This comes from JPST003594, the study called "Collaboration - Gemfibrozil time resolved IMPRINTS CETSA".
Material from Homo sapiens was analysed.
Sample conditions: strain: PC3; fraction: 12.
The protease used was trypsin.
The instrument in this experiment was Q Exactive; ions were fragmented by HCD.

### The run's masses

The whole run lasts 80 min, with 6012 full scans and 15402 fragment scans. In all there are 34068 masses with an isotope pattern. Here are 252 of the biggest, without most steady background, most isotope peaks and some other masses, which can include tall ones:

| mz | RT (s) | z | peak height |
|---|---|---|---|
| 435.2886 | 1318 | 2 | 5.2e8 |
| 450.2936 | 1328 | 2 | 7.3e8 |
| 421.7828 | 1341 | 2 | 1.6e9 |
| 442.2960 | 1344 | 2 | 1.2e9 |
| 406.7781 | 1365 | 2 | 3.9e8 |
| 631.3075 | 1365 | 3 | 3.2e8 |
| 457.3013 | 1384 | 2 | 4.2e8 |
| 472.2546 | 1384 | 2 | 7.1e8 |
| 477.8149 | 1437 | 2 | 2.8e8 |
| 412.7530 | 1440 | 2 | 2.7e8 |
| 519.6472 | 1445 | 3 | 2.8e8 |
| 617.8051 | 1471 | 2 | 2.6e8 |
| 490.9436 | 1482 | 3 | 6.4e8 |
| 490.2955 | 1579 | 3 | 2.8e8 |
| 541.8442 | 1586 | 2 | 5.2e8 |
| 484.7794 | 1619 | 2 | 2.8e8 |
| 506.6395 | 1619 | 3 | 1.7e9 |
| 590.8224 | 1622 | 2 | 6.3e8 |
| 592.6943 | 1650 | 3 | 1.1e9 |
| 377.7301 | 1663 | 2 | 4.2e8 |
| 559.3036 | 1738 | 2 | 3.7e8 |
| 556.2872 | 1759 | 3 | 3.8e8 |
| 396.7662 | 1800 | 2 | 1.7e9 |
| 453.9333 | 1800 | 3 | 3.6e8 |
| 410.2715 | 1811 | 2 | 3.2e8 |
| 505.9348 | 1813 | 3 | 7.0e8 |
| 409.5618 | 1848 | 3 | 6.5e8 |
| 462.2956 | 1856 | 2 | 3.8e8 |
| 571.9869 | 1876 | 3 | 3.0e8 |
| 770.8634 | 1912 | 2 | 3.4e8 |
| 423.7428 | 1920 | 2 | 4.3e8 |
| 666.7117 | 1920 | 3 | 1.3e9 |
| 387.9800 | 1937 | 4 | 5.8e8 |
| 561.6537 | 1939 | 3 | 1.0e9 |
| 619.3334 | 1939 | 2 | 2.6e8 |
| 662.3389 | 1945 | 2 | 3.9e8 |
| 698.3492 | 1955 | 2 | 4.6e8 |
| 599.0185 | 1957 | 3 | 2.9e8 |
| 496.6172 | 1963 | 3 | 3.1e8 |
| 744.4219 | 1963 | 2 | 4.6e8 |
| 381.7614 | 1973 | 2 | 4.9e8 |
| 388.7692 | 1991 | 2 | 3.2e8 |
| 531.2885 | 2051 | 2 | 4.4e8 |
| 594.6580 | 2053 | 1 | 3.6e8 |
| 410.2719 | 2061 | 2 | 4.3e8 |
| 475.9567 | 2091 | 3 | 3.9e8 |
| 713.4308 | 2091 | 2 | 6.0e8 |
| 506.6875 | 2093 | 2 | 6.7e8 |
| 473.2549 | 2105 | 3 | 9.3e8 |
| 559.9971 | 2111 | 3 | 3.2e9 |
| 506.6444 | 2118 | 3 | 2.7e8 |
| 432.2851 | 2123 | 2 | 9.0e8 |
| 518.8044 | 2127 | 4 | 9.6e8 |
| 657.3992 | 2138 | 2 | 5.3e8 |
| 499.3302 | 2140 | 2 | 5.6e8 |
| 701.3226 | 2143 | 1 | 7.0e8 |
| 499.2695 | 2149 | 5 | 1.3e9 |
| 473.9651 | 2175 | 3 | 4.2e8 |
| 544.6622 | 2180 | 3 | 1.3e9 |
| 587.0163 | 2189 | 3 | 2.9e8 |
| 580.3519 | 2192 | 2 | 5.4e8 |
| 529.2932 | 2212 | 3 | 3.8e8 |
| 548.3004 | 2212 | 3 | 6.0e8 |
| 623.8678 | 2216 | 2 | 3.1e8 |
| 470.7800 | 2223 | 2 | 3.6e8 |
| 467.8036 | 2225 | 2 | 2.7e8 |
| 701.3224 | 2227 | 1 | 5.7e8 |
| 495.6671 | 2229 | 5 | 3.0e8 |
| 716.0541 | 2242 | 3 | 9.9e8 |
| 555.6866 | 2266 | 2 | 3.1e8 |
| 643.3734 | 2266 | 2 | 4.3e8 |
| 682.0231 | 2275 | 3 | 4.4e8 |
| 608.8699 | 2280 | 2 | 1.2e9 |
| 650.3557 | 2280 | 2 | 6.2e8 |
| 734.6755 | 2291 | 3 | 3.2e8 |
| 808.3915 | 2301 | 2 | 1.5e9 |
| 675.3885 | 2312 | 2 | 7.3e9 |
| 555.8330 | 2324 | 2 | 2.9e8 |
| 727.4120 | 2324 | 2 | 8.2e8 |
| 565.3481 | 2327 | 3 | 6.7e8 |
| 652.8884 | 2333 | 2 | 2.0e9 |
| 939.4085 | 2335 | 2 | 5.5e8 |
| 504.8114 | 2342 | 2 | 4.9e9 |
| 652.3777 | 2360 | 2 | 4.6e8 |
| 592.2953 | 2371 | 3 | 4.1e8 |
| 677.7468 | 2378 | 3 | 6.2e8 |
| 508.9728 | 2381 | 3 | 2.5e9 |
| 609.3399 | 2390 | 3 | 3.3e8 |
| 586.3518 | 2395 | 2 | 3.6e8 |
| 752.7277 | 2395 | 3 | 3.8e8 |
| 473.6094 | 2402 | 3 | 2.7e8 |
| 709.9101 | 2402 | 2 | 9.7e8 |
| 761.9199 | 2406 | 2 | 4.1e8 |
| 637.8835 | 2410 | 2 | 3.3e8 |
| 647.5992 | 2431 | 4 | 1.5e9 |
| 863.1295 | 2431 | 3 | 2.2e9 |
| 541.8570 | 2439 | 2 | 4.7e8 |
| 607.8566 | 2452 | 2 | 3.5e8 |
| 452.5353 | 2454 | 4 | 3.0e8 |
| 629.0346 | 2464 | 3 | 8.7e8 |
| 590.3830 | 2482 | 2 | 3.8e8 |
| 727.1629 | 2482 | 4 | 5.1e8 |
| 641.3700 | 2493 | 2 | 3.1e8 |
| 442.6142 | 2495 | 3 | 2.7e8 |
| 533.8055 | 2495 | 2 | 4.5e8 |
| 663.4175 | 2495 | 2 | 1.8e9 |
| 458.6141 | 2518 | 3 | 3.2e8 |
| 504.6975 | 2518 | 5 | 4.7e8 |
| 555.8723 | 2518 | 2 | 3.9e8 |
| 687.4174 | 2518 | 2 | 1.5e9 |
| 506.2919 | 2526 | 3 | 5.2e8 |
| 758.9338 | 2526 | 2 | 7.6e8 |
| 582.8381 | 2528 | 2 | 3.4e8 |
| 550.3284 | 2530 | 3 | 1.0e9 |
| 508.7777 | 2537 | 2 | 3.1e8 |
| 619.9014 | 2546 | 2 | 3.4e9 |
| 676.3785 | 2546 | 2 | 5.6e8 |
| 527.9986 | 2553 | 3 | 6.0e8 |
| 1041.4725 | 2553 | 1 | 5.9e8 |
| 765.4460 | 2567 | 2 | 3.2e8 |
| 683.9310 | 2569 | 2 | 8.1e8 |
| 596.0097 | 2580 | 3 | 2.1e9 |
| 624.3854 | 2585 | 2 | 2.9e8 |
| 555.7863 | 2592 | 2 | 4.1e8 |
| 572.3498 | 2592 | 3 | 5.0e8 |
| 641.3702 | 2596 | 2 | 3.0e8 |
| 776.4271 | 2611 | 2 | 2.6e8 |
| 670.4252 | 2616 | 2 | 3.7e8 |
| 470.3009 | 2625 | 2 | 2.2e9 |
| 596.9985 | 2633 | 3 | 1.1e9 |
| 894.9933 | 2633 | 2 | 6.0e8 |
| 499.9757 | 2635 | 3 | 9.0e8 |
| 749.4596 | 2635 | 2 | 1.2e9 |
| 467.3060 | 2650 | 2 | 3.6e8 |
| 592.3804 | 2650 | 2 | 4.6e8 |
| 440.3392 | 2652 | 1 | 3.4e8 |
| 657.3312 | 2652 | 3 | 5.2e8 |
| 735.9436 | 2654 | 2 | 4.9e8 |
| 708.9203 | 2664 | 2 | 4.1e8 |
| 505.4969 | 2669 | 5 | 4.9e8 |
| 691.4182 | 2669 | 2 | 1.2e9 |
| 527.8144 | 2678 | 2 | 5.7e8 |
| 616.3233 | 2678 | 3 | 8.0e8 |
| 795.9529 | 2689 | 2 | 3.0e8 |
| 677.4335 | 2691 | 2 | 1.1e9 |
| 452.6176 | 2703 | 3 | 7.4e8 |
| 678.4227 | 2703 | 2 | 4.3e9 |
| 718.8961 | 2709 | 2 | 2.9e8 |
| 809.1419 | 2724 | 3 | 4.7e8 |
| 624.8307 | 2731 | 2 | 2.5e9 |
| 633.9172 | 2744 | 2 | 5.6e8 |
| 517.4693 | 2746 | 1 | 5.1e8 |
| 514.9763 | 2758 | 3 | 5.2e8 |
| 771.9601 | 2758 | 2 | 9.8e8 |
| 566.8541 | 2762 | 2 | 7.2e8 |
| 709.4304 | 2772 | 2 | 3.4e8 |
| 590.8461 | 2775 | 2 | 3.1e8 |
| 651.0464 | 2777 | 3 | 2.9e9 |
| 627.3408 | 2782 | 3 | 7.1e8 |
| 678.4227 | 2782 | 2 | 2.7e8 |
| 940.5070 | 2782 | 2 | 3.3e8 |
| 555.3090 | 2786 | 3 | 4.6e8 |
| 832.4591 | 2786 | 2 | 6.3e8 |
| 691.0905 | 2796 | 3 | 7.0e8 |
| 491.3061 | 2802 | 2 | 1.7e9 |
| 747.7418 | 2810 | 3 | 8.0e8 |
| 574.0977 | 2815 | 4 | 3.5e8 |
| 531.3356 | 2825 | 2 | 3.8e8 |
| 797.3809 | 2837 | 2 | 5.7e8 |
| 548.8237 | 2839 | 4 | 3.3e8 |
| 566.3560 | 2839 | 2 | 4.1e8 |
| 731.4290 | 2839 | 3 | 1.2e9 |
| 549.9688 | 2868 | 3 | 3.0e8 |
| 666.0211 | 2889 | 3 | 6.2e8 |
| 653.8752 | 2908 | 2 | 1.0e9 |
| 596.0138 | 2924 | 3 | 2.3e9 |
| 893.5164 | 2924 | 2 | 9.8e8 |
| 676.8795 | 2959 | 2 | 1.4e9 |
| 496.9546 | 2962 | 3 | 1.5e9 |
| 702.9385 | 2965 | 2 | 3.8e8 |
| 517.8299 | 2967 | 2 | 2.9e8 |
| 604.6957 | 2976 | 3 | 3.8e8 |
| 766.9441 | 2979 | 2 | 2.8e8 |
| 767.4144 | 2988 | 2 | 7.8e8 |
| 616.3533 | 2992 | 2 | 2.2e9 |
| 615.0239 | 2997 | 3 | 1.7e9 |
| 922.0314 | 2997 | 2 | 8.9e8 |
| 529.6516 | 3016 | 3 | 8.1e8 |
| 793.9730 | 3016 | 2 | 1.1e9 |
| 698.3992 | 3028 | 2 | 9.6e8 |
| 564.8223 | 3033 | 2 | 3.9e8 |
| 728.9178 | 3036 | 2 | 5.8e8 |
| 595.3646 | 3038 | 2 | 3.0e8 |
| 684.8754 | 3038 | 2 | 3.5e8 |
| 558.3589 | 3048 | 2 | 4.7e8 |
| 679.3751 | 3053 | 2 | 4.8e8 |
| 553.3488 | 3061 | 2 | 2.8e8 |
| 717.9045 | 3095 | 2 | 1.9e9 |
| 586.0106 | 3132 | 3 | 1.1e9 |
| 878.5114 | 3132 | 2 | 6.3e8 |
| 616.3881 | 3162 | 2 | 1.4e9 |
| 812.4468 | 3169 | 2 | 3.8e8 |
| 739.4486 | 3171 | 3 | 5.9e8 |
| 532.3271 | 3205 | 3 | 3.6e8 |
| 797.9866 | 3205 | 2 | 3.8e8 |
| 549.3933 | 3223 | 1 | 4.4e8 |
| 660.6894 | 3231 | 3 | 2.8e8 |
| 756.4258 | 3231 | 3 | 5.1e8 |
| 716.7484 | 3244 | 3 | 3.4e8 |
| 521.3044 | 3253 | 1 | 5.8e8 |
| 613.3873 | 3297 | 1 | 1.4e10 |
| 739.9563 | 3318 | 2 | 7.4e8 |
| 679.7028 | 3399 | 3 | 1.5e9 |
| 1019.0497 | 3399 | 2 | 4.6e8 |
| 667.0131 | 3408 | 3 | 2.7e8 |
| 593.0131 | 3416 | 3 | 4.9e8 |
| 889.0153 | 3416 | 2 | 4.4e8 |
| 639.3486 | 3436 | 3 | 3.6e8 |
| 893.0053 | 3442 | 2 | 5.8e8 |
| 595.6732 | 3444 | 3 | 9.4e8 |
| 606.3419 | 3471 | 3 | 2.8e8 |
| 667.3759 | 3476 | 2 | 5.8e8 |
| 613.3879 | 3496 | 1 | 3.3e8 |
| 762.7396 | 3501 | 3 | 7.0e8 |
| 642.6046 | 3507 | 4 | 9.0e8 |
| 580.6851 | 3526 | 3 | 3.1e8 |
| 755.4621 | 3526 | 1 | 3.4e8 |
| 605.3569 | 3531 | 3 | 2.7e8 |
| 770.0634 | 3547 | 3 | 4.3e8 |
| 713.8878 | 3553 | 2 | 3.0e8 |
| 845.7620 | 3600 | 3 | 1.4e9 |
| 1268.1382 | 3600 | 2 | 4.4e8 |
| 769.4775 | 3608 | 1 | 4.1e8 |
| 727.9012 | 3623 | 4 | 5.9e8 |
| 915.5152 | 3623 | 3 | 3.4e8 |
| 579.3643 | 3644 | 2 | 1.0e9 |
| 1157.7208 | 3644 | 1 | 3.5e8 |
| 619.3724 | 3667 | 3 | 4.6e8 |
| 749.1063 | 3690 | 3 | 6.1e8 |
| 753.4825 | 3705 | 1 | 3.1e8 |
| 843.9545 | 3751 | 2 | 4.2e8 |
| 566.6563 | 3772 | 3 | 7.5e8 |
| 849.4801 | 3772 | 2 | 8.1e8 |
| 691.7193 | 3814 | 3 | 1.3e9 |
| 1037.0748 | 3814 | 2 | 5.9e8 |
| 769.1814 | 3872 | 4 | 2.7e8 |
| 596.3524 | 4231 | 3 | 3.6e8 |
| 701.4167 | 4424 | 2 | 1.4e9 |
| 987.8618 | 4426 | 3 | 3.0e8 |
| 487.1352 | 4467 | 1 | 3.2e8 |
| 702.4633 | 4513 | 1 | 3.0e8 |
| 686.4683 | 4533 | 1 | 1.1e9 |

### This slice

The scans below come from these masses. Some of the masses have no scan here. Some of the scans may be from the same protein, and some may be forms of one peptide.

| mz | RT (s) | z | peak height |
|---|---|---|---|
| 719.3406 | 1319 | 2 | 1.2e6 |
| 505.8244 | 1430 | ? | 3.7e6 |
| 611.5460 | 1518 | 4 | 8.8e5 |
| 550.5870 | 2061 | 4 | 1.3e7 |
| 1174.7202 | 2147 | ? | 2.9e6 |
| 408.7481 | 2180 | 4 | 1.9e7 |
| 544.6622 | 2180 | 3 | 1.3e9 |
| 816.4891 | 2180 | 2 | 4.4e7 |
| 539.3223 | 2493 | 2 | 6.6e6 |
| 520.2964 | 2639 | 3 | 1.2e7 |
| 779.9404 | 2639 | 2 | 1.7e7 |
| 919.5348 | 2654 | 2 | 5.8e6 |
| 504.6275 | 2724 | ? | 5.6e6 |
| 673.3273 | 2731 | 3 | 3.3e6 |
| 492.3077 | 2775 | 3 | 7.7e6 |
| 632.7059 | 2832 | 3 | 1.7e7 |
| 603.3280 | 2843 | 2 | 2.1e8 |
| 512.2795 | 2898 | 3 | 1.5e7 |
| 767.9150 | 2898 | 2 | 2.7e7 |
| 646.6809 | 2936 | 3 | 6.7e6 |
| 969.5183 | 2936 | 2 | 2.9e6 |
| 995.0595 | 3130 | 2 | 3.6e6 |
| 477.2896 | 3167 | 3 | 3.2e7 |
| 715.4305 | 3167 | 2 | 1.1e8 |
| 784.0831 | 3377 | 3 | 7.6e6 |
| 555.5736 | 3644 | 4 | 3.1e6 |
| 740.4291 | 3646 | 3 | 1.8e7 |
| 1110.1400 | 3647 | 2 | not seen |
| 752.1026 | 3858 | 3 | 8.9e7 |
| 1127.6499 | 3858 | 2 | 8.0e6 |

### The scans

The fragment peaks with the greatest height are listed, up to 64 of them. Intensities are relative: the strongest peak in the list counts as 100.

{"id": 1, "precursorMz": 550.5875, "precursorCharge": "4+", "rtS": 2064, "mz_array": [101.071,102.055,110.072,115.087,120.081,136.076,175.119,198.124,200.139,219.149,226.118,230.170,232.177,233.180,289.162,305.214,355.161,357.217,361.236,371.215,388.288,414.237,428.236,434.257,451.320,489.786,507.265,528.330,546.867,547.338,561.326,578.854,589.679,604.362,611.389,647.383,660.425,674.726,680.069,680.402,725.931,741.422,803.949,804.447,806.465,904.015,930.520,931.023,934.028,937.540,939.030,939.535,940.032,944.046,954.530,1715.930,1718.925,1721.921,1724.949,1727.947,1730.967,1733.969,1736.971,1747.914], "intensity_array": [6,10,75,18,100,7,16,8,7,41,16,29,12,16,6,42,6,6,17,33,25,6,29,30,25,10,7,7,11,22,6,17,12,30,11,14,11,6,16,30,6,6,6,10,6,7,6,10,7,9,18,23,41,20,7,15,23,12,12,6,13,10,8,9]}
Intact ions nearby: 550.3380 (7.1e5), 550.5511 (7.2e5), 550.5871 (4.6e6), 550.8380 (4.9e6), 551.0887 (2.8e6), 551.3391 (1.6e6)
Top hit: [+304.2071]-EILK[+304.2071]EQENRK[+304.2071]
Certainty: highly likely
From: Parkinson disease protein 7 (PARK7, Q99497)
Ion assignments: 451.320 y1+; 361.236 y3++; 489.786 y5++; 434.257 b1+; 547.338 b2+; 660.425 b3+; 546.867 b4++; 611.389 b5++; 101.071 Q immonium; 102.055 E immonium; 305.214 intact tag

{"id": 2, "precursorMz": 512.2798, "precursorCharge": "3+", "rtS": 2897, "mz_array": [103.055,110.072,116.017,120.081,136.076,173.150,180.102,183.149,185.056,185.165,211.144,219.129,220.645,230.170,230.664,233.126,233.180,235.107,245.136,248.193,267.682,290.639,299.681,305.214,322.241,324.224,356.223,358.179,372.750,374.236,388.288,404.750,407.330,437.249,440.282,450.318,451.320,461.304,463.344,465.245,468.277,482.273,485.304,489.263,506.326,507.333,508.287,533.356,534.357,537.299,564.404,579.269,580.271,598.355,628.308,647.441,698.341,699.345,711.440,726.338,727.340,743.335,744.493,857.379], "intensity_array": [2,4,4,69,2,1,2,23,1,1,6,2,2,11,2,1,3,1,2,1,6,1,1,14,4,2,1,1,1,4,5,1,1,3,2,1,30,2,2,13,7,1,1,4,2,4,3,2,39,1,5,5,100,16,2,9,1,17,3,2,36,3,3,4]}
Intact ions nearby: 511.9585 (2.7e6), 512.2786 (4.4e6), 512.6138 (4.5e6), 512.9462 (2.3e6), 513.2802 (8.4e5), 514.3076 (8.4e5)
Top hit: [+304.2071]-C[+57.0215]DFPIM[+15.9949]K[+304.2071]
Certainty: almost certain
From: Lactoylglutathione lyase (GLO1, Q04760)
Ion assignments: 451.320 y1+; 598.355 y2+; 299.681 y2++; 711.440 y3+; 356.223 y3++; 404.750 y4++; 465.245 b1+; 580.271 b2+; 727.340 b3+; 534.357 y2-CH4SO+; 267.682 y2-CH4SO++; 647.441 y3-CH4SO+; 324.224 y3-CH4SO++; 744.493 y4-CH4SO+; 372.750 y4-CH4SO++; 437.249 a1+; 699.345 a3+; 183.149 internal-PI-CO; 211.144 internal-PI; 358.179 internal-PIM[+15.9949]; 120.081 F immonium; 305.214 intact tag

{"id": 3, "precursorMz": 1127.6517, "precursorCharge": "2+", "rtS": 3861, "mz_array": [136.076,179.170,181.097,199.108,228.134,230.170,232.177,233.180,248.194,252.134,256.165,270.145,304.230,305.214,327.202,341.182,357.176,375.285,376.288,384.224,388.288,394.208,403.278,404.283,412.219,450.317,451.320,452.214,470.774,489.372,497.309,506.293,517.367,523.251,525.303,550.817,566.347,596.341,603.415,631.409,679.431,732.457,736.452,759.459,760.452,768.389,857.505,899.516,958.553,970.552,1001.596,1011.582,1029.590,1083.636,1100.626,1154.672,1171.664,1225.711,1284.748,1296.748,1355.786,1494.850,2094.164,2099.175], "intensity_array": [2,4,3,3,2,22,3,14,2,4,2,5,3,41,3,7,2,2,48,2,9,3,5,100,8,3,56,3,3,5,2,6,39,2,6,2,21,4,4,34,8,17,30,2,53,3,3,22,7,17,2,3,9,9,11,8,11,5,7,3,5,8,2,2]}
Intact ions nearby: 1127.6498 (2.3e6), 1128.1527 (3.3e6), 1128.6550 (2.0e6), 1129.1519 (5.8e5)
Top hit: [+304.2071]-VINEPTAAALAYGLDK[+304.2071]
Certainty: almost certain
From: Stress-70 protein, mitochondrial (HSPA9, P38646)
Ion assignments: 451.320 y1+; 566.347 y2+; 679.431 y3+; 736.452 y4+; 899.516 y5+; 970.552 y6+; 1083.636 y7+; 1154.672 y8+; 1225.711 y9+; 1296.748 y10+; 1494.850 y12+; 404.283 b1+; 517.367 b2+; 631.409 b3+; 760.452 b4+; 857.505 b5+; 958.553 b6+; 1029.590 b7+; 1100.626 b8+; 1171.664 b9+; 1284.748 b10+; 1355.786 b11+; 1011.582 b7-H2O+; 376.288 a1+; 489.372 a2+; 603.415 a3+; 732.457 a4+; 1001.596 a7+; 181.097 internal-PT-H2O; 199.108 internal-PT; 228.134 internal-IN; 252.134 internal-PTA-H2O; 256.165 internal-AAL; 270.145 internal-PTA; 327.202 internal-AAAL; 341.182 internal-PTAA; 357.176 internal-INE; 412.219 internal-PTAAA; 525.303 internal-PTAAAL; 136.076 Y immonium; 305.214 intact tag

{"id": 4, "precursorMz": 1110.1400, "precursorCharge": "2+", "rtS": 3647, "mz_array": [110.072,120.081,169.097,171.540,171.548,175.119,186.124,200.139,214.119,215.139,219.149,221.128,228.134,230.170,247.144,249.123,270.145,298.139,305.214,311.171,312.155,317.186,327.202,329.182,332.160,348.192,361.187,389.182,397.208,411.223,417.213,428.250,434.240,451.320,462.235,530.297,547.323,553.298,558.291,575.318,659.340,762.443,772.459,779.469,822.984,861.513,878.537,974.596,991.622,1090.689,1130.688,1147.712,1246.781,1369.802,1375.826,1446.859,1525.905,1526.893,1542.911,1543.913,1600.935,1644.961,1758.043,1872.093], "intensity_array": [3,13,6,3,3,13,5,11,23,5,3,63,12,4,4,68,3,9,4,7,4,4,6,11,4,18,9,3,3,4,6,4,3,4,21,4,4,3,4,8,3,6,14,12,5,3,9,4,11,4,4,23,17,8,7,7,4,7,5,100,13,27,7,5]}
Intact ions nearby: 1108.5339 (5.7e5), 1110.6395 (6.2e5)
Top hit: TFVNITPAEVGVLVGK[+304.2071]DR
Certainty: almost certain
From: Profilin-1 (PFN1, P07737)
Ion assignments: 175.119 y1+; 779.469 y4+; 878.537 y5+; 991.622 y6+; 1090.689 y7+; 1147.712 y8+; 1246.781 y9+; 1375.826 y10+; 1446.859 y11+; 1543.913 y12+; 772.459 y12++; 1644.961 y13+; 822.984 y13++; 1758.043 y14+; 1872.093 y15+; 249.123 b2+; 348.192 b3+; 462.235 b4+; 575.318 b5+; 762.443 y4-NH3+; 861.513 y5-NH3+; 974.596 y6-NH3+; 1130.688 y8-NH3+; 1525.905 y12-H2O+; 1526.893 y12-NH3+; 558.291 b5-NH3+; 659.340 b6-NH3+; 221.128 a2+; 434.240 a4+; 547.323 a5+; 169.097 internal-PA; 186.124 internal-VN-CO; 200.139 internal-NI-CO; 214.119 internal-VN; 215.139 internal-IT; 219.149 internal-FV-CO; 228.134 internal-NI; 247.144 internal-FV; 270.145 internal-TPA; 298.139 internal-PAE; 311.171 internal-NIT-H2O; 327.202 internal-VNI; 329.182 internal-NIT; 361.187 internal-FVN; 397.208 internal-PAEV; 428.250 internal-VNIT; 553.298 internal-PAEVGV; 120.081 F immonium; 305.214 intact tag

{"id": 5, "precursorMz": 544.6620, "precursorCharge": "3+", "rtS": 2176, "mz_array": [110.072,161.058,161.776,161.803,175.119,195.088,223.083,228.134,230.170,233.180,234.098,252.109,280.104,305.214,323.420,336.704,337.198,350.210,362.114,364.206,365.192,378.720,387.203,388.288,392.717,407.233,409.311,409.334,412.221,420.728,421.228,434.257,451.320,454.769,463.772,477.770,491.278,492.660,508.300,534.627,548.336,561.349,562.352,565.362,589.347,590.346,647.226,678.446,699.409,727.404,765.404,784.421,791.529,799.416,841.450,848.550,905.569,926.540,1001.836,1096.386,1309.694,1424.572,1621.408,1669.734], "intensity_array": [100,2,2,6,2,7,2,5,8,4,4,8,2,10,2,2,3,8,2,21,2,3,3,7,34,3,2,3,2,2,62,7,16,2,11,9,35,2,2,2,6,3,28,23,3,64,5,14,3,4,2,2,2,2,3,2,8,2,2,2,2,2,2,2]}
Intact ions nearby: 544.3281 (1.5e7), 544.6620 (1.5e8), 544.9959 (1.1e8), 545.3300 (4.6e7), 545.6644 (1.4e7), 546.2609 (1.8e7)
Top hit: [+304.2071]-EGVHGGLINK[+304.2071]
Certainty: almost certain
From: Profilin-1 (PFN1, P07737)
Ion assignments: 451.320 y1+; 565.362 y2+; 678.446 y3+; 791.529 y4+; 848.550 y5+; 905.569 y6+; 434.257 b1+; 491.278 b2+; 590.346 b3+; 727.404 b4+; 364.206 b4++; 784.421 b5+; 392.717 b5++; 841.450 b6+; 421.228 b6++; 477.770 b7++; 548.336 y2-NH3+; 412.221 b6-H2O++; 562.352 a3+; 699.409 a4+; 195.088 internal-HG; 228.134 internal-IN; 252.109 internal-HGG; 365.192 internal-HGGL; 110.072 H immonium; 305.214 intact tag

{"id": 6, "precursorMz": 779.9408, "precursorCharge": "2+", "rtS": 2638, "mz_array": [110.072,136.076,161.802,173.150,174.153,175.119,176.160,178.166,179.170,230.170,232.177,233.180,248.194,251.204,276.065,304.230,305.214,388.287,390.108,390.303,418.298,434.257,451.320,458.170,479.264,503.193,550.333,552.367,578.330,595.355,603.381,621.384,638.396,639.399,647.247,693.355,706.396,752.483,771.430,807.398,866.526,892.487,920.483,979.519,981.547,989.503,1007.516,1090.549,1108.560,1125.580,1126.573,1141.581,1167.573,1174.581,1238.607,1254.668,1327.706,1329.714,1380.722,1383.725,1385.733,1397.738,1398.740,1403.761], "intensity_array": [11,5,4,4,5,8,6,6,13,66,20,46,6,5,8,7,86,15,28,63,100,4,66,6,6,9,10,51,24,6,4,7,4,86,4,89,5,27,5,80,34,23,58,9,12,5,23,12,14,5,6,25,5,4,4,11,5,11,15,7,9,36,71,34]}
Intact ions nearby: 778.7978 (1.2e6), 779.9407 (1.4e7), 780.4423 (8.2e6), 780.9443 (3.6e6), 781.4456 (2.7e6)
Top hit: [+304.2071]-LC[+57.0215]DNLSTK[+304.2071]
Certainty: almost certain
From: Vitamin D-binding protein (GC, P02774)
Ion assignments: 451.320 y1+; 552.367 y2+; 639.399 y3+; 752.483 y4+; 866.526 y5+; 981.547 y6+; 1141.581 y7+; 418.298 b1+; 578.330 b2+; 693.355 b3+; 807.398 b4+; 920.483 b5+; 1007.516 b6+; 1108.560 b7+; 621.384 y3-H2O+; 989.503 b6-H2O+; 1090.549 b7-H2O+; 390.303 a1+; 550.333 a2+; 892.487 a5+; 979.519 a6+; 771.430 p-NH3++; 276.065 internal-C[+57.0215]D; 390.108 internal-C[+57.0215]DN; 503.193 internal-C[+57.0215]DNL; 305.214 intact tag

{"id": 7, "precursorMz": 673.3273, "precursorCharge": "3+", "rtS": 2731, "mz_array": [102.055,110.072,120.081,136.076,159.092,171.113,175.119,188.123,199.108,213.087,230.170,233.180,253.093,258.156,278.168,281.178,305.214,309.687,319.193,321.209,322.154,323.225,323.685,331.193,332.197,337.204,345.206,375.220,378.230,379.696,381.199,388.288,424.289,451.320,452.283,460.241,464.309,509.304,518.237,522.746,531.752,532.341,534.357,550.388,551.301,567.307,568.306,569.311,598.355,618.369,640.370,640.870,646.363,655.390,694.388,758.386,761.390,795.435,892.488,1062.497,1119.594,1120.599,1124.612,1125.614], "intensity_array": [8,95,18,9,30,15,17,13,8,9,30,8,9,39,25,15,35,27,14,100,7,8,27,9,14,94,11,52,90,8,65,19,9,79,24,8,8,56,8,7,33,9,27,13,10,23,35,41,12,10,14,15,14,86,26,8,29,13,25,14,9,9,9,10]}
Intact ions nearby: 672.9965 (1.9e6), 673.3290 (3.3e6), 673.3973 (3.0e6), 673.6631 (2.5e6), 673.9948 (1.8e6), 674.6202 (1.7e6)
Top hit: [+304.2071]-FGHDWDPTC[+57.0215]M[+15.9949]K[+304.2071]
Certainty: almost certain
From: Thioredoxin-like protein 4A (TXNL4A, P83876)
Ion assignments: 451.320 y1+; 598.355 y2+; 758.386 y3+; 379.696 y3++; 452.283 b1+; 509.304 b2+; 646.363 b3+; 323.685 b3++; 761.390 b4+; 381.199 b4++; 1062.497 b6+; 531.752 b6++; 534.357 y2-CH4SO+; 694.388 y3-CH4SO+; 795.435 y4-CH4SO+; 892.488 y5-CH4SO+; 522.746 b6-H2O++; 424.289 a1+; 618.369 a3+; 110.072 H immonium; 120.081 F immonium; 159.092 W immonium; 305.214 intact tag

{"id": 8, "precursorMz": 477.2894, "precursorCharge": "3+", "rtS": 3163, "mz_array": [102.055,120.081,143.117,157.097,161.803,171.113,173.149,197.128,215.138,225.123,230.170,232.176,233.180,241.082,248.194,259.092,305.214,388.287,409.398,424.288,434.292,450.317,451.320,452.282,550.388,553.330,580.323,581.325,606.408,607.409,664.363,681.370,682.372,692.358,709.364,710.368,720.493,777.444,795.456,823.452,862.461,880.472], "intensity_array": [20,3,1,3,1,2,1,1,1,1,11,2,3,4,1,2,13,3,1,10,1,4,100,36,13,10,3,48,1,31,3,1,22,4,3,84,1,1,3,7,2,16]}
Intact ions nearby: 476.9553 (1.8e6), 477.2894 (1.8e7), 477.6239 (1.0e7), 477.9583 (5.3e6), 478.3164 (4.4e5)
Top hit: [+304.2071]-FEELGVK[+304.2071]
Certainty: almost certain
From: Lactoylglutathione lyase (GLO1, Q04760)
Ion assignments: 451.320 y1+; 550.388 y2+; 607.409 y3+; 720.493 y4+; 452.282 b1+; 581.325 b2+; 710.368 b3+; 823.452 b4+; 880.472 b5+; 434.292 y1-NH3+; 692.358 b3-H2O+; 862.461 b5-H2O+; 424.288 a1+; 553.330 a2+; 682.372 a3+; 795.456 a4+; 143.117 internal-LG-CO; 157.097 internal-GV; 171.113 internal-LG; 241.082 internal-EE-H2O; 259.092 internal-EE; 102.055 E immonium; 120.081 F immonium; 305.214 intact tag

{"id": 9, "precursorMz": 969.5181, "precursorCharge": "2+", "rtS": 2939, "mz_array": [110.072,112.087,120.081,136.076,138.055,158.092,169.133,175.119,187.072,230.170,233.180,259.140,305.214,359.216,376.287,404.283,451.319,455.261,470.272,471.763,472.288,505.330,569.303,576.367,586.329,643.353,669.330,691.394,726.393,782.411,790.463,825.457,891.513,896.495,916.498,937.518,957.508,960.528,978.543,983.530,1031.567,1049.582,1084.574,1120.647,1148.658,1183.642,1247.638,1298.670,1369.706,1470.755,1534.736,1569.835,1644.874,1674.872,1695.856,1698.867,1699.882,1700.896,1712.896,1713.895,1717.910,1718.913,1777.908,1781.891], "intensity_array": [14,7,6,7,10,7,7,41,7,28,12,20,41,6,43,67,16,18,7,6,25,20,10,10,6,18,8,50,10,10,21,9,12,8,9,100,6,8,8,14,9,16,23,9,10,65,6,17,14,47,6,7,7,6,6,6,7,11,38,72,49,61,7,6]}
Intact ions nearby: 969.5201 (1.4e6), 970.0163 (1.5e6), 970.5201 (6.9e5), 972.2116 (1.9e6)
Top hit: [+304.2071]-VTADVTSAVM[+15.9949]GNPVTR
Certainty: almost certain
From: SCY1-like protein 2 (SCYL2, Q6P3W7)
Ion assignments: 175.119 y1+; 472.288 y4+; 586.329 y5+; 643.353 y6+; 1247.638 y12+; 404.283 b1+; 505.330 b2+; 576.367 b3+; 691.394 b4+; 790.463 b5+; 891.513 b6+; 978.543 b7+; 1049.582 b8+; 1148.658 b9+; 158.092 y1-NH3+; 259.140 y2-NH3+; 455.261 y4-NH3+; 569.303 y5-NH3+; 726.393 y7-CH4SO+; 825.457 y8-CH4SO+; 896.495 y9-CH4SO+; 983.530 y10-CH4SO+; 1084.574 y11-CH4SO+; 1183.642 y12-CH4SO+; 1298.670 y13-CH4SO+; 1369.706 y14-CH4SO+; 1470.755 y15-CH4SO+; 1031.567 b8-H2O+; 376.287 a1+; 1120.647 a9+; 937.518 p-CH4SO++; 112.087 R-NH3 immonium; 305.214 intact tag

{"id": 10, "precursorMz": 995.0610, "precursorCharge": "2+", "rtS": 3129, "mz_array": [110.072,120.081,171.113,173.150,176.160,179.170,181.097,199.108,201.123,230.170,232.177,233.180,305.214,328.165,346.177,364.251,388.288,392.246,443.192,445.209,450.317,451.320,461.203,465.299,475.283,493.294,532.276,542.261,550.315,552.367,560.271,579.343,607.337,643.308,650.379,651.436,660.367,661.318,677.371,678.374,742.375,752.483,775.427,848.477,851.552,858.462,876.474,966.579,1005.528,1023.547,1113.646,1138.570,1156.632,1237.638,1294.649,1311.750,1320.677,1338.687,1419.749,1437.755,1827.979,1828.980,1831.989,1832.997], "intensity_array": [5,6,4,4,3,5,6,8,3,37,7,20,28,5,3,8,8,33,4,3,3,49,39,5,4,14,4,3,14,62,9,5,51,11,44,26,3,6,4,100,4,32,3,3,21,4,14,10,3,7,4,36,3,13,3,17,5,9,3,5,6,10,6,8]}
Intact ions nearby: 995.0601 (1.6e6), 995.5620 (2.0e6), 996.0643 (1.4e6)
Top hit: [+304.2071]-STGGAPTFN[+0.9840]VTVTK[+304.2071]
Certainty: almost certain
From: Profilin-1 (PFN1, P07737)
Ion assignments: 451.320 y1+; 552.367 y2+; 651.436 y3+; 752.483 y4+; 851.552 y5+; 966.579 y6+; 1113.646 y7+; 1311.750 y9+; 392.246 b1+; 493.294 b2+; 550.315 b3+; 607.337 b4+; 678.374 b5+; 775.427 b6+; 876.474 b7+; 1023.547 b8+; 1138.570 b9+; 1237.638 b10+; 1338.687 b11+; 1437.755 b12+; 475.283 b2-H2O+; 660.367 b5-H2O+; 858.462 b7-H2O+; 1005.528 b8-H2O+; 1320.677 b11-H2O+; 1419.749 b12-H2O+; 364.251 a1+; 465.299 a2+; 579.343 a4+; 650.379 a5+; 848.477 a7+; 171.113 internal-PT-CO; 181.097 internal-PT-H2O; 199.108 internal-PT; 201.123 internal-VT; 328.165 internal-PTF-H2O; 346.177 internal-PTF; 461.203 internal-PTFN[+0.9840]; 560.271 internal-PTFN[+0.9840]V; 661.318 internal-PTFN[+0.9840]VT; 120.081 F immonium; 305.214 intact tag

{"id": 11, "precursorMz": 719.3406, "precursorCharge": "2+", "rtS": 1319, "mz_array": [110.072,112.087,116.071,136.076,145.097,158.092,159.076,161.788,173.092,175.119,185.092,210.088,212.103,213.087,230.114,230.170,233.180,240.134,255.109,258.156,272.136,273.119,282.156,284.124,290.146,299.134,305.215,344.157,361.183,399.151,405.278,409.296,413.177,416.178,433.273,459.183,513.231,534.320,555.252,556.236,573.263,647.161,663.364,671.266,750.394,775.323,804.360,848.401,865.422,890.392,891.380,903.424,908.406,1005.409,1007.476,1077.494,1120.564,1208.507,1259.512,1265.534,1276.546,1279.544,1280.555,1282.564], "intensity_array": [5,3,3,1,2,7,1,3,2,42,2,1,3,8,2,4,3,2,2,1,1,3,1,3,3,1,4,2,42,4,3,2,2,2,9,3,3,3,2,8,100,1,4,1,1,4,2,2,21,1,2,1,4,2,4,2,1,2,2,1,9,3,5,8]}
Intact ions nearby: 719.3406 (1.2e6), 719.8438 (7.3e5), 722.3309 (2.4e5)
Top hit: [+304.2071]-QTESDPDADR
Certainty: almost certain
From: EH domain-binding protein 1 (EHBP1, Q8NDI1)
Ion assignments: 175.119 y1+; 290.146 y2+; 361.183 y3+; 573.263 y5+; 775.323 y7+; 1005.409 y9+; 433.273 b1+; 534.320 b2+; 663.364 b3+; 750.394 b4+; 865.422 b5+; 1077.494 b7+; 158.092 y1-NH3+; 272.136 y2-H2O+; 273.119 y2-NH3+; 344.157 y3-NH3+; 459.183 y4-NH3+; 555.252 y5-H2O+; 556.236 y5-NH3+; 671.266 y6-NH3+; 848.401 b5-NH3+; 405.278 a1+; 185.092 internal-DP-CO; 213.087 internal-DP; 284.124 internal-PDA; 399.151 internal-DPDA; 112.087 R-NH3 immonium; 305.215 intact tag

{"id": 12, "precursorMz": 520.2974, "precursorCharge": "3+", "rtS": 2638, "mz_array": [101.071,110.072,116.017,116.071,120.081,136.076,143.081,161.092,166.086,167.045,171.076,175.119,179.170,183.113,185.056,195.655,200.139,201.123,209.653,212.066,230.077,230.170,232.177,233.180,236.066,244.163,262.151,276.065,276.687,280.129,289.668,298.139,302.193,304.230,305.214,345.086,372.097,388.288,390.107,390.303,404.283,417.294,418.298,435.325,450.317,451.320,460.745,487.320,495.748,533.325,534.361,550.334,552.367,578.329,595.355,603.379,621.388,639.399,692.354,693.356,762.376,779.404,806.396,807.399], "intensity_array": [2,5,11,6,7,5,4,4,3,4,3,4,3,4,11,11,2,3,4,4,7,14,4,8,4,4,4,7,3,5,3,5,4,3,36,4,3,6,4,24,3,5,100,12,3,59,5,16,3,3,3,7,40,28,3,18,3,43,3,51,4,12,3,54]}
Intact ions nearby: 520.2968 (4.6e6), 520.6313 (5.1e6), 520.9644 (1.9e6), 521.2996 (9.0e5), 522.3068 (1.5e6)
The same neutral mass as scan 6, at another charge and at about the same time. Recurring here: that scan's b1+, b2+, b3+, b4+, y1+, y2+ and y3+.
Top hit: [+304.2071]-LC[+57.0215]DNLSTK[+304.2071]
Certainty: almost certain
From: Vitamin D-binding protein (GC, P02774)
Ion assignments: 451.320 y1+; 552.367 y2+; 276.687 y2++; 639.399 y3+; 418.298 b1+; 578.329 b2+; 693.356 b3+; 807.399 b4+; 534.361 y2-H2O+; 621.388 y3-H2O+; 390.303 a1+; 550.334 a2+; 779.404 a4+; 183.113 internal-LS-H2O; 201.123 internal-LS; 230.077 internal-DN; 276.065 internal-C[+57.0215]D; 390.107 internal-C[+57.0215]DN; 305.214 intact tag

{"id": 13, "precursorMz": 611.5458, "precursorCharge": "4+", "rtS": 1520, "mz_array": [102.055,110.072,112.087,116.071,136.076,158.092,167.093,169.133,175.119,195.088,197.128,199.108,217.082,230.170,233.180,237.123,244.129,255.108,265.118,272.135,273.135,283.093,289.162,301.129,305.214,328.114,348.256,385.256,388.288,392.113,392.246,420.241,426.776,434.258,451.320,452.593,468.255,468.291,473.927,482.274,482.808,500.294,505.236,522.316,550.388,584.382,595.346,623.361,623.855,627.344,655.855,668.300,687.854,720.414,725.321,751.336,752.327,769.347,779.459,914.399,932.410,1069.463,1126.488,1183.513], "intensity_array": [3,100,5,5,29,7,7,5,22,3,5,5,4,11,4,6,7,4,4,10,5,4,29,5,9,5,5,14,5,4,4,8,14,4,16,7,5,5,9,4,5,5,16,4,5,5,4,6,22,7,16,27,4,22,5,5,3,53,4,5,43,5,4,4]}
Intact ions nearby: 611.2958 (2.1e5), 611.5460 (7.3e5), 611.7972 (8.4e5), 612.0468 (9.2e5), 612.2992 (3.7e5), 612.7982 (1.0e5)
Top hit: [+304.2071]-DK[+304.2071]M[+15.9949]M[+15.9949]NGGHYTYSENR
Certainty: almost certain
From: Parkinson disease protein 7 (PARK7, Q99497)
Ion assignments: 175.119 y1+; 289.162 y2+; 505.236 y4+; 668.300 y5+; 769.347 y6+; 932.410 y7+; 1069.463 y8+; 1126.488 y9+; 1183.513 y10+; 420.241 b1+; 426.776 b2++; 500.294 b3++; 687.854 b7++; 158.092 y1-NH3+; 272.135 y2-NH3+; 751.336 y6-H2O+; 752.327 y6-NH3+; 914.399 y7-H2O+; 392.246 a1+; 167.093 internal-GH-CO; 195.088 internal-GH; 217.082 internal-SE; 237.123 internal-YT-CO; 265.118 internal-YT; 273.135 internal-HY-CO; 301.129 internal-HY; 102.055 E immonium; 110.072 H immonium; 112.087 R-NH3 immonium; 136.076 Y immonium; 305.214 intact tag

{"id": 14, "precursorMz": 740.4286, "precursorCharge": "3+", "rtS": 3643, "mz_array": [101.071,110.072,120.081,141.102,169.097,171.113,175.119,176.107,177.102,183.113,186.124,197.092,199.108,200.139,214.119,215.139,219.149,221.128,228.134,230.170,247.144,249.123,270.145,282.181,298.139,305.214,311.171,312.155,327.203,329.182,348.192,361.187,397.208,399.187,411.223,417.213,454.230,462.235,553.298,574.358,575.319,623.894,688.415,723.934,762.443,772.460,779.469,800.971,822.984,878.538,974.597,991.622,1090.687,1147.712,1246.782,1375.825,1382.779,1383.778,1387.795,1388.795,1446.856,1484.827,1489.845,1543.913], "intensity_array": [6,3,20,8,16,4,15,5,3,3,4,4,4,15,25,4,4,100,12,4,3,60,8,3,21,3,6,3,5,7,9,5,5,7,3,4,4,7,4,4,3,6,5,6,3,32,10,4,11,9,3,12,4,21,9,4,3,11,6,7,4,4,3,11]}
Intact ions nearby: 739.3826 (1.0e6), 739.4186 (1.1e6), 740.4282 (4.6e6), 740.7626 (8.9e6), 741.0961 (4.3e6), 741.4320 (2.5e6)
The same neutral mass as scan 4, in a different charge state and at about the same time. Shared peaks include that scan's y7+, y8+, y9+, y10+, y11+, y12+, y12++ and y13++.
Top hit: TFVNITPAEVGVLVGK[+304.2071]DR
Certainty: almost certain
From: Profilin-1 (PFN1, P07737)
Ion assignments: 175.119 y1+; 779.469 y4+; 878.538 y5+; 991.622 y6+; 1090.687 y7+; 1147.712 y8+; 574.358 y8++; 1246.782 y9+; 623.894 y9++; 1375.825 y10+; 688.415 y10++; 1446.856 y11+; 723.934 y11++; 1543.913 y12+; 772.460 y12++; 822.984 y13++; 249.123 b2+; 348.192 b3+; 462.235 b4+; 575.319 b5+; 762.443 y4-NH3+; 974.597 y6-NH3+; 221.128 a2+; 141.102 internal-PA-CO; 169.097 internal-PA; 171.113 internal-TP-CO; 186.124 internal-VN-CO; 199.108 internal-TP; 200.139 internal-NI-CO; 214.119 internal-VN; 215.139 internal-IT; 219.149 internal-FV-CO; 228.134 internal-NI; 247.144 internal-FV; 270.145 internal-TPA; 298.139 internal-PAE; 311.171 internal-NIT-H2O; 327.203 internal-VNI; 329.182 internal-NIT; 361.187 internal-FVN; 397.208 internal-PAEV; 399.187 internal-TPAE; 454.230 internal-PAEVG; 553.298 internal-PAEVGV; 120.081 F immonium; 305.214 intact tag

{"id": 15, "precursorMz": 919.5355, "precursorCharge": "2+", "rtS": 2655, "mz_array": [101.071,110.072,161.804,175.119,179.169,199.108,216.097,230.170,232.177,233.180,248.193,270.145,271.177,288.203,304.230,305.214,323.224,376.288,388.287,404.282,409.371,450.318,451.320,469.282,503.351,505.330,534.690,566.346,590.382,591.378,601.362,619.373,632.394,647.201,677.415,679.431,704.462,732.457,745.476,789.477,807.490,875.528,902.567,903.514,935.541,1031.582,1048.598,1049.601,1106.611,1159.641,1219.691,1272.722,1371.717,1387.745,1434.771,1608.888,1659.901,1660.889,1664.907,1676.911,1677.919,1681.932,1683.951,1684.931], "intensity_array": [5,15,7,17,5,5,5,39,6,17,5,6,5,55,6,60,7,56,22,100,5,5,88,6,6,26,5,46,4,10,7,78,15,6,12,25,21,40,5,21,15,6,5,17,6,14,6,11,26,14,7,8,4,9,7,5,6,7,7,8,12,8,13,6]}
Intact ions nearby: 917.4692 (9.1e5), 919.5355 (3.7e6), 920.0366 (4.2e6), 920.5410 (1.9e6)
Top hit: [+304.2071]-VTNIGNQQIDK[+304.2071]
Certainty: almost certain
From: SCY1-like protein 2 (SCYL2, Q6P3W7)
Ion assignments: 451.320 y1+; 566.346 y2+; 679.431 y3+; 807.490 y4+; 935.541 y5+; 1106.611 y7+; 1219.691 y8+; 404.282 b1+; 505.330 b2+; 619.373 b3+; 732.457 b4+; 789.477 b5+; 903.514 b6+; 1031.582 b7+; 1159.641 b8+; 1272.722 b9+; 1387.745 b10+; 601.362 b3-H2O+; 376.288 a1+; 591.378 a3+; 704.462 a4+; 875.528 a6+; 216.097 internal-TN; 101.071 Q immonium; 305.214 intact tag

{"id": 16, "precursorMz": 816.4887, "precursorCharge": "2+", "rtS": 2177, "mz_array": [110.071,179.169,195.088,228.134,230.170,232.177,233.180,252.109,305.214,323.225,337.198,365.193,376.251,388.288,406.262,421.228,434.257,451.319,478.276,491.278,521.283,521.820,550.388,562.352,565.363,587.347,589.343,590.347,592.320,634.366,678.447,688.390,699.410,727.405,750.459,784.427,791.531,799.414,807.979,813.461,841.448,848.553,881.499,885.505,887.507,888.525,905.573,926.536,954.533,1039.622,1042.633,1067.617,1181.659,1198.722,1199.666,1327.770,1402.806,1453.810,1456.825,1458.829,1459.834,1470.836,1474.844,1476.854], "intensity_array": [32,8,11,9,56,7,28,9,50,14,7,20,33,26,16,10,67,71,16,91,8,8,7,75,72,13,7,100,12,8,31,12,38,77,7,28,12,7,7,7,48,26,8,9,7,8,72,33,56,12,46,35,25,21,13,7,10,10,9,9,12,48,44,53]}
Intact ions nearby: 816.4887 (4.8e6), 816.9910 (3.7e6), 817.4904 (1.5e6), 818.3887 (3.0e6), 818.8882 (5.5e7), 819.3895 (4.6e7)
The same neutral mass as scan 5, at another charge and at about the same time. Shared peaks include scan 5's b6+, b6++, y1+, y2+, y3+, y4+, y5+ and y6+.
Top hit: [+304.2071]-EGVHGGLINK[+304.2071]
Certainty: almost certain
From: Profilin-1 (PFN1, P07737)
Ion assignments: 451.319 y1+; 565.363 y2+; 678.447 y3+; 791.531 y4+; 848.553 y5+; 905.573 y6+; 1042.633 y7+; 521.820 y7++; 1198.722 y9+; 434.257 b1+; 491.278 b2+; 590.347 b3+; 727.405 b4+; 784.427 b5+; 841.448 b6+; 421.228 b6++; 954.533 b7+; 1067.617 b8+; 1181.659 b9+; 406.262 a1+; 562.352 a3+; 699.410 a4+; 926.536 a7+; 1039.622 a8+; 807.979 p-NH3++; 195.088 internal-HG; 228.134 internal-IN; 252.109 internal-HGG; 365.193 internal-HGGL; 110.071 H immonium; 305.214 intact tag

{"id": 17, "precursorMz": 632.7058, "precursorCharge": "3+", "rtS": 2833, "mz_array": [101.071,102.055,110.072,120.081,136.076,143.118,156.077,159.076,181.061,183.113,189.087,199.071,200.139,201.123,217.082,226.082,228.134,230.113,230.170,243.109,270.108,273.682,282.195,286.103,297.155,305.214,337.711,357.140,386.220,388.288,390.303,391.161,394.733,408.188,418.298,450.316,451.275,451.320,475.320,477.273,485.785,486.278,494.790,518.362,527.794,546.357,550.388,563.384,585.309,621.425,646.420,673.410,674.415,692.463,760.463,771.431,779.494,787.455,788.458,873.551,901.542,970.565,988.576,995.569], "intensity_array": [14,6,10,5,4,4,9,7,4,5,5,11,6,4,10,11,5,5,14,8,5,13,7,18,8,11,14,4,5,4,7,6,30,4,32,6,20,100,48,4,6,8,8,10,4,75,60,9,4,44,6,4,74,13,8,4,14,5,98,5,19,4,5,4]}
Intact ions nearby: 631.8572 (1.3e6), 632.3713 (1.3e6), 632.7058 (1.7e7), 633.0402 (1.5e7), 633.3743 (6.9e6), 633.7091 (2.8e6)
Top hit: [+304.2071]-LGAQNLSESAAVK[+304.2071]
Certainty: almost certain
From: Parkinson disease protein 7 (PARK7, Q99497)
Ion assignments: 451.320 y1+; 550.388 y2+; 621.425 y3+; 692.463 y4+; 779.494 y5+; 995.569 y7+; 418.298 b1+; 475.320 b2+; 546.357 b3+; 674.415 b4+; 788.458 b5+; 901.542 b6+; 988.576 b7+; 771.431 b5-NH3+; 970.565 b7-H2O+; 390.303 a1+; 518.362 a3+; 646.420 a4+; 760.463 a5+; 873.551 a6+; 159.076 internal-SA; 183.113 internal-LS-H2O; 189.087 internal-SE-CO; 199.071 internal-SE-H2O; 200.139 internal-NL-CO; 201.123 internal-LS; 217.082 internal-SE; 228.134 internal-NL; 230.113 internal-SAA; 243.109 internal-QN; 101.071 Q immonium; 102.055 E immonium; 305.214 intact tag

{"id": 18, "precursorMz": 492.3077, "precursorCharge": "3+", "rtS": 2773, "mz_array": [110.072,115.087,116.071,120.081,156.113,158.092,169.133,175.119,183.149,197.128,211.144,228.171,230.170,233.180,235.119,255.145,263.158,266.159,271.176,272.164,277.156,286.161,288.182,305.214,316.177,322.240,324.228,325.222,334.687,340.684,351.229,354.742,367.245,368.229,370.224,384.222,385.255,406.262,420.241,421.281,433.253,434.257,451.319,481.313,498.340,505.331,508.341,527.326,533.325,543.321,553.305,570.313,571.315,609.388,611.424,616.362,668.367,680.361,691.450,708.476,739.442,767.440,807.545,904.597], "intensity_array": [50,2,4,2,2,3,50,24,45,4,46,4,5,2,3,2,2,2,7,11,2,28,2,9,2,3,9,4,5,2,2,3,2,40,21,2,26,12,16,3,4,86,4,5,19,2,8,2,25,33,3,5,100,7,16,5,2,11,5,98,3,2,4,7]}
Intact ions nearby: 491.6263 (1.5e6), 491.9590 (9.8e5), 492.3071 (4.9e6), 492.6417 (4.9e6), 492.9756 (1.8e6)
Top hit: [+304.2071]-EHPVPLLPIR
Certainty: almost certain
From: Hematopoietic lineage cell-specific protein (HCLS1, P14317)
Ion assignments: 175.119 y1+; 385.255 y3+; 498.340 y4+; 611.424 y5+; 708.476 y6+; 354.742 y6++; 807.545 y7+; 904.597 y8+; 434.257 b1+; 571.315 b2+; 286.161 b2++; 668.367 b3+; 334.687 b3++; 767.440 b4+; 384.222 b4++; 158.092 y1-NH3+; 271.176 y2-NH3+; 367.245 y3-H2O+; 368.229 y3-NH3+; 481.313 y4-NH3+; 691.450 y6-NH3+; 553.305 b2-H2O+; 277.156 b2-H2O++; 406.262 a1+; 543.321 a2+; 739.442 a4+; 169.133 internal-PV-CO; 183.149 internal-PL-CO; 197.128 internal-PV; 211.144 internal-PL; 235.119 internal-HP; 324.228 internal-PLL; 421.281 internal-PLLP; 110.072 H immonium; 305.214 intact tag

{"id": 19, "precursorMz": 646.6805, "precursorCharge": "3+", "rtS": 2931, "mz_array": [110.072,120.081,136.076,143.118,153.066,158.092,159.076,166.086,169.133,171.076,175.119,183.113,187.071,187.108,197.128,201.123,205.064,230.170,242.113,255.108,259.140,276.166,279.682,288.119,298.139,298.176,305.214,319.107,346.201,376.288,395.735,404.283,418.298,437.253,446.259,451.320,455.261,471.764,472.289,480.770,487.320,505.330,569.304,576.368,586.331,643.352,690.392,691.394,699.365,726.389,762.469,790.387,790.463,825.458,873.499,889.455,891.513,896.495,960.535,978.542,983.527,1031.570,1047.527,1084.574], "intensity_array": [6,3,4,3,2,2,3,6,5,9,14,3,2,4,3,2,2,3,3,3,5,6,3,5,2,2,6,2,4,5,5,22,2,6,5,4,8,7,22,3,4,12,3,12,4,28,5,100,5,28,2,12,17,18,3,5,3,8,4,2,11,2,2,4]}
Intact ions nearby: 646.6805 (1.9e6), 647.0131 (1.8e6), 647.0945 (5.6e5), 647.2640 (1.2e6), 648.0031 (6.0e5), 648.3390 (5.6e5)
Same neutral mass as scan 9, in a different charge state and at about the same time. The peaks in common include that scan's b4+, b5+, b6+, b7+, y1+, y4+, y5+ and y6+.
Top hit: [+304.2071]-VTADVTSAVM[+15.9949]GNPVTR
Certainty: almost certain
From: SCY1-like protein 2 (SCYL2, Q6P3W7)
Ion assignments: 175.119 y1+; 276.166 y2+; 472.289 y4+; 586.331 y5+; 643.352 y6+; 790.387 y7+; 889.455 y8+; 1047.527 y10+; 404.283 b1+; 505.330 b2+; 576.368 b3+; 691.394 b4+; 790.463 b5+; 891.513 b6+; 978.542 b7+; 158.092 y1-NH3+; 259.140 y2-NH3+; 455.261 y4-NH3+; 569.304 y5-NH3+; 726.389 y7-CH4SO+; 825.458 y8-CH4SO+; 896.495 y9-CH4SO+; 983.527 y10-CH4SO+; 1084.574 y11-CH4SO+; 487.320 b2-H2O+; 873.499 b6-H2O+; 960.535 b7-H2O+; 1031.570 b8-H2O+; 376.288 a1+; 762.469 a5+; 159.076 internal-SA; 169.133 internal-PV-CO; 183.113 internal-VT-H2O; 187.071 internal-AD; 197.128 internal-PV; 201.123 internal-VT; 205.064 internal-M[+15.9949]G; 288.119 internal-TAD; 298.176 internal-PVT; 319.107 internal-M[+15.9949]GN; 305.214 intact tag

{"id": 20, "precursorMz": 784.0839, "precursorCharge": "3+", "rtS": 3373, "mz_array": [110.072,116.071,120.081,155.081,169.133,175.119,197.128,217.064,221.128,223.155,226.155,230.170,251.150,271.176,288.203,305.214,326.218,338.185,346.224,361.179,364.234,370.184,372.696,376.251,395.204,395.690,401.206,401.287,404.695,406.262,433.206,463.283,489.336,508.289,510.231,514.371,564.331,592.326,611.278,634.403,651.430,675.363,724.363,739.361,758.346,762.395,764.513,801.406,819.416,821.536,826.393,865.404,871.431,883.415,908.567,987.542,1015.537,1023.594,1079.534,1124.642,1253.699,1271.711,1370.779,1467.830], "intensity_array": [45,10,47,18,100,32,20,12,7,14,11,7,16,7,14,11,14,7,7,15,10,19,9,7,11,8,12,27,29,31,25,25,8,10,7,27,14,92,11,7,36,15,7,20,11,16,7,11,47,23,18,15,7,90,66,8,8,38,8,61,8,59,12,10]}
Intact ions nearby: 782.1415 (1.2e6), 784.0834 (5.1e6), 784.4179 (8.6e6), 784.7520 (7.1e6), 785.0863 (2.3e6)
Top hit: [+304.2071]-TGEM[+15.9949]SGPVFTDSGIHIILR
Certainty: almost certain
From: Peptidyl-prolyl cis-trans isomerase NIMA-interacting 1 (PIN1, Q13526)
Ion assignments: 175.119 y1+; 288.203 y2+; 401.287 y3+; 514.371 y4+; 651.430 y5+; 326.218 y5++; 764.513 y6+; 821.536 y7+; 908.567 y8+; 1023.594 y9+; 1124.642 y10+; 1271.711 y11+; 1370.779 y12+; 1467.830 y13+; 406.262 b1+; 463.283 b2+; 592.326 b3+; 739.361 b4+; 826.393 b5+; 883.415 b6+; 1079.534 b8+; 271.176 y2-NH3+; 634.403 y5-NH3+; 1253.699 y11-H2O+; 675.363 b4-CH4SO+; 762.395 b5-CH4SO+; 819.416 b6-CH4SO+; 865.404 b6-H2O+; 1015.537 b8-CH4SO+; 564.331 a3+; 155.081 internal-GP; 169.133 internal-PV-CO; 197.128 internal-PV; 223.155 internal-IH-CO; 251.150 internal-IH; 364.234 internal-IHI; 395.204 internal-SGIH; 110.072 H immonium; 120.081 F immonium; 305.214 intact tag

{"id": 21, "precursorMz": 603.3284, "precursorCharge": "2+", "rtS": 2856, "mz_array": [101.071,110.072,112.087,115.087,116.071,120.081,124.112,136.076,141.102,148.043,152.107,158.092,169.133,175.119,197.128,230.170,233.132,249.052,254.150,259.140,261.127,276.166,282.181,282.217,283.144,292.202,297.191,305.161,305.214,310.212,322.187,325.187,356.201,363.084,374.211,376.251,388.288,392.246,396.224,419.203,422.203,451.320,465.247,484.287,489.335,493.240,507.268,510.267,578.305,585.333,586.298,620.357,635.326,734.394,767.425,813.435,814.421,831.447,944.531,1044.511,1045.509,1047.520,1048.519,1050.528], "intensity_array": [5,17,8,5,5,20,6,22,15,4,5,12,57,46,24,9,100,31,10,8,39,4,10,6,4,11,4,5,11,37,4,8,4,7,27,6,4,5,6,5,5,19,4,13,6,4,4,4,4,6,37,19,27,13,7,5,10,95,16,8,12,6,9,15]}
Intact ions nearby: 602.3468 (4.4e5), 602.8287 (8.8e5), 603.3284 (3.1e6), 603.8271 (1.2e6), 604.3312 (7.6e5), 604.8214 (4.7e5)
Top hit: [+304.2071]-SLDFYTR
Certainty: almost certain
From: Lactoylglutathione lyase (GLO1, Q04760)
Ion assignments: 175.119 y1+; 276.166 y2+; 586.298 y4+; 392.246 b1+; 620.357 b3+; 767.425 b4+; 158.092 y1-NH3+; 259.140 y2-NH3+; 422.203 y3-NH3+; 112.087 R-NH3 immonium; 120.081 F immonium; 136.076 Y immonium; 305.214 intact tag

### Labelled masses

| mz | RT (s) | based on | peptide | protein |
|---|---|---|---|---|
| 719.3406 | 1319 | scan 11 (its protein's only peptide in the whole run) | [+304.2071]-QTESDPDADR | EHBP1 (rests on one peptide) |
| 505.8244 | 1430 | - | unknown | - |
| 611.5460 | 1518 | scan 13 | [+304.2071]-DK[+304.2071]M[+15.9949]M[+15.9949]NGGHYTYSENR | PARK7 |
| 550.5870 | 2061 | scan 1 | [+304.2071]-EILK[+304.2071]EQENRK[+304.2071] | PARK7 |
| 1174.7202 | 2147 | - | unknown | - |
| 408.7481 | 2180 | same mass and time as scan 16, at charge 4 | [+304.2071]-EGVHGGLINK[+304.2071] | PFN1 |
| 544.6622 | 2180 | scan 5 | [+304.2071]-EGVHGGLINK[+304.2071] | PFN1 |
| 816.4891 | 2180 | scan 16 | [+304.2071]-EGVHGGLINK[+304.2071] | PFN1 |
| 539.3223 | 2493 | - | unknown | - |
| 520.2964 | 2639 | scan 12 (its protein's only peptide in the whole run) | [+304.2071]-LC[+57.0215]DNLSTK[+304.2071] | GC (rests on one peptide) |
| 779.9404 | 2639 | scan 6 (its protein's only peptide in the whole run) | [+304.2071]-LC[+57.0215]DNLSTK[+304.2071] | GC (rests on one peptide) |
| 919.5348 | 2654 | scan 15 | [+304.2071]-VTNIGNQQIDK[+304.2071] | SCYL2 |
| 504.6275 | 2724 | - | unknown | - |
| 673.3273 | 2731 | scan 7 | [+304.2071]-FGHDWDPTC[+57.0215]M[+15.9949]K[+304.2071] | TXNL4A |
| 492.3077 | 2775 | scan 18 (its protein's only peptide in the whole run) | [+304.2071]-EHPVPLLPIR | HCLS1 (rests on one peptide) |
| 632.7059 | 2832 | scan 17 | [+304.2071]-LGAQNLSESAAVK[+304.2071] | PARK7 |
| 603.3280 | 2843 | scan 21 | [+304.2071]-SLDFYTR | GLO1 |
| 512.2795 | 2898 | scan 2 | [+304.2071]-C[+57.0215]DFPIM[+15.9949]K[+304.2071] | GLO1 |
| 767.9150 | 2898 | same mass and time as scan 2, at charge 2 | [+304.2071]-C[+57.0215]DFPIM[+15.9949]K[+304.2071] | GLO1 |
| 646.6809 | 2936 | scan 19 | [+304.2071]-VTADVTSAVM[+15.9949]GNPVTR | SCYL2 |
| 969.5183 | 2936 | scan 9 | [+304.2071]-VTADVTSAVM[+15.9949]GNPVTR | SCYL2 |
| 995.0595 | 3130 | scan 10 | [+304.2071]-STGGAPTFN[+0.9840]VTVTK[+304.2071] | PFN1 |
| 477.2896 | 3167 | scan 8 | [+304.2071]-FEELGVK[+304.2071] | GLO1 |
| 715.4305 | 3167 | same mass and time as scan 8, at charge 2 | [+304.2071]-FEELGVK[+304.2071] | GLO1 |
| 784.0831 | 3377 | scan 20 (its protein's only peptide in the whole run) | [+304.2071]-TGEM[+15.9949]SGPVFTDSGIHIILR | PIN1 (rests on one peptide) |
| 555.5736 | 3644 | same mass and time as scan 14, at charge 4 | TFVNITPAEVGVLVGK[+304.2071]DR | PFN1 |
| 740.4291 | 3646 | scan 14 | TFVNITPAEVGVLVGK[+304.2071]DR | PFN1 |
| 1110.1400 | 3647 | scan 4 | TFVNITPAEVGVLVGK[+304.2071]DR | PFN1 |
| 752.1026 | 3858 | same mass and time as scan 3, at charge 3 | [+304.2071]-VINEPTAAALAYGLDK[+304.2071] | HSPA9 |
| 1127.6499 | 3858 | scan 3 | [+304.2071]-VINEPTAAALAYGLDK[+304.2071] | HSPA9 |

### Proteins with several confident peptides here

- Scans 1, 13 and 17: 3 peptides of Parkinson disease protein 7 (PARK7, Q99497). These scans cover residues 77-99 and 131-145 of its 189 residues.
- Scans 2, 8 and 21: 3 peptides of Lactoylglutathione lyase (GLO1, Q04760). These scans cover residues 45-51, 61-67 and 142-148 of its 184 residues.
- Scans 4, 5, 10, 14 and 16: 3 peptides of Profilin-1 (PFN1, P07737). These scans cover residues 39-56, 92-105 and 117-126 of its 140 residues.
- Scans 9, 15 and 19: 2 peptides of SCY1-like protein 2 (SCYL2, Q6P3W7). These scans cover residues 15-30 and 637-647 of its 929 residues.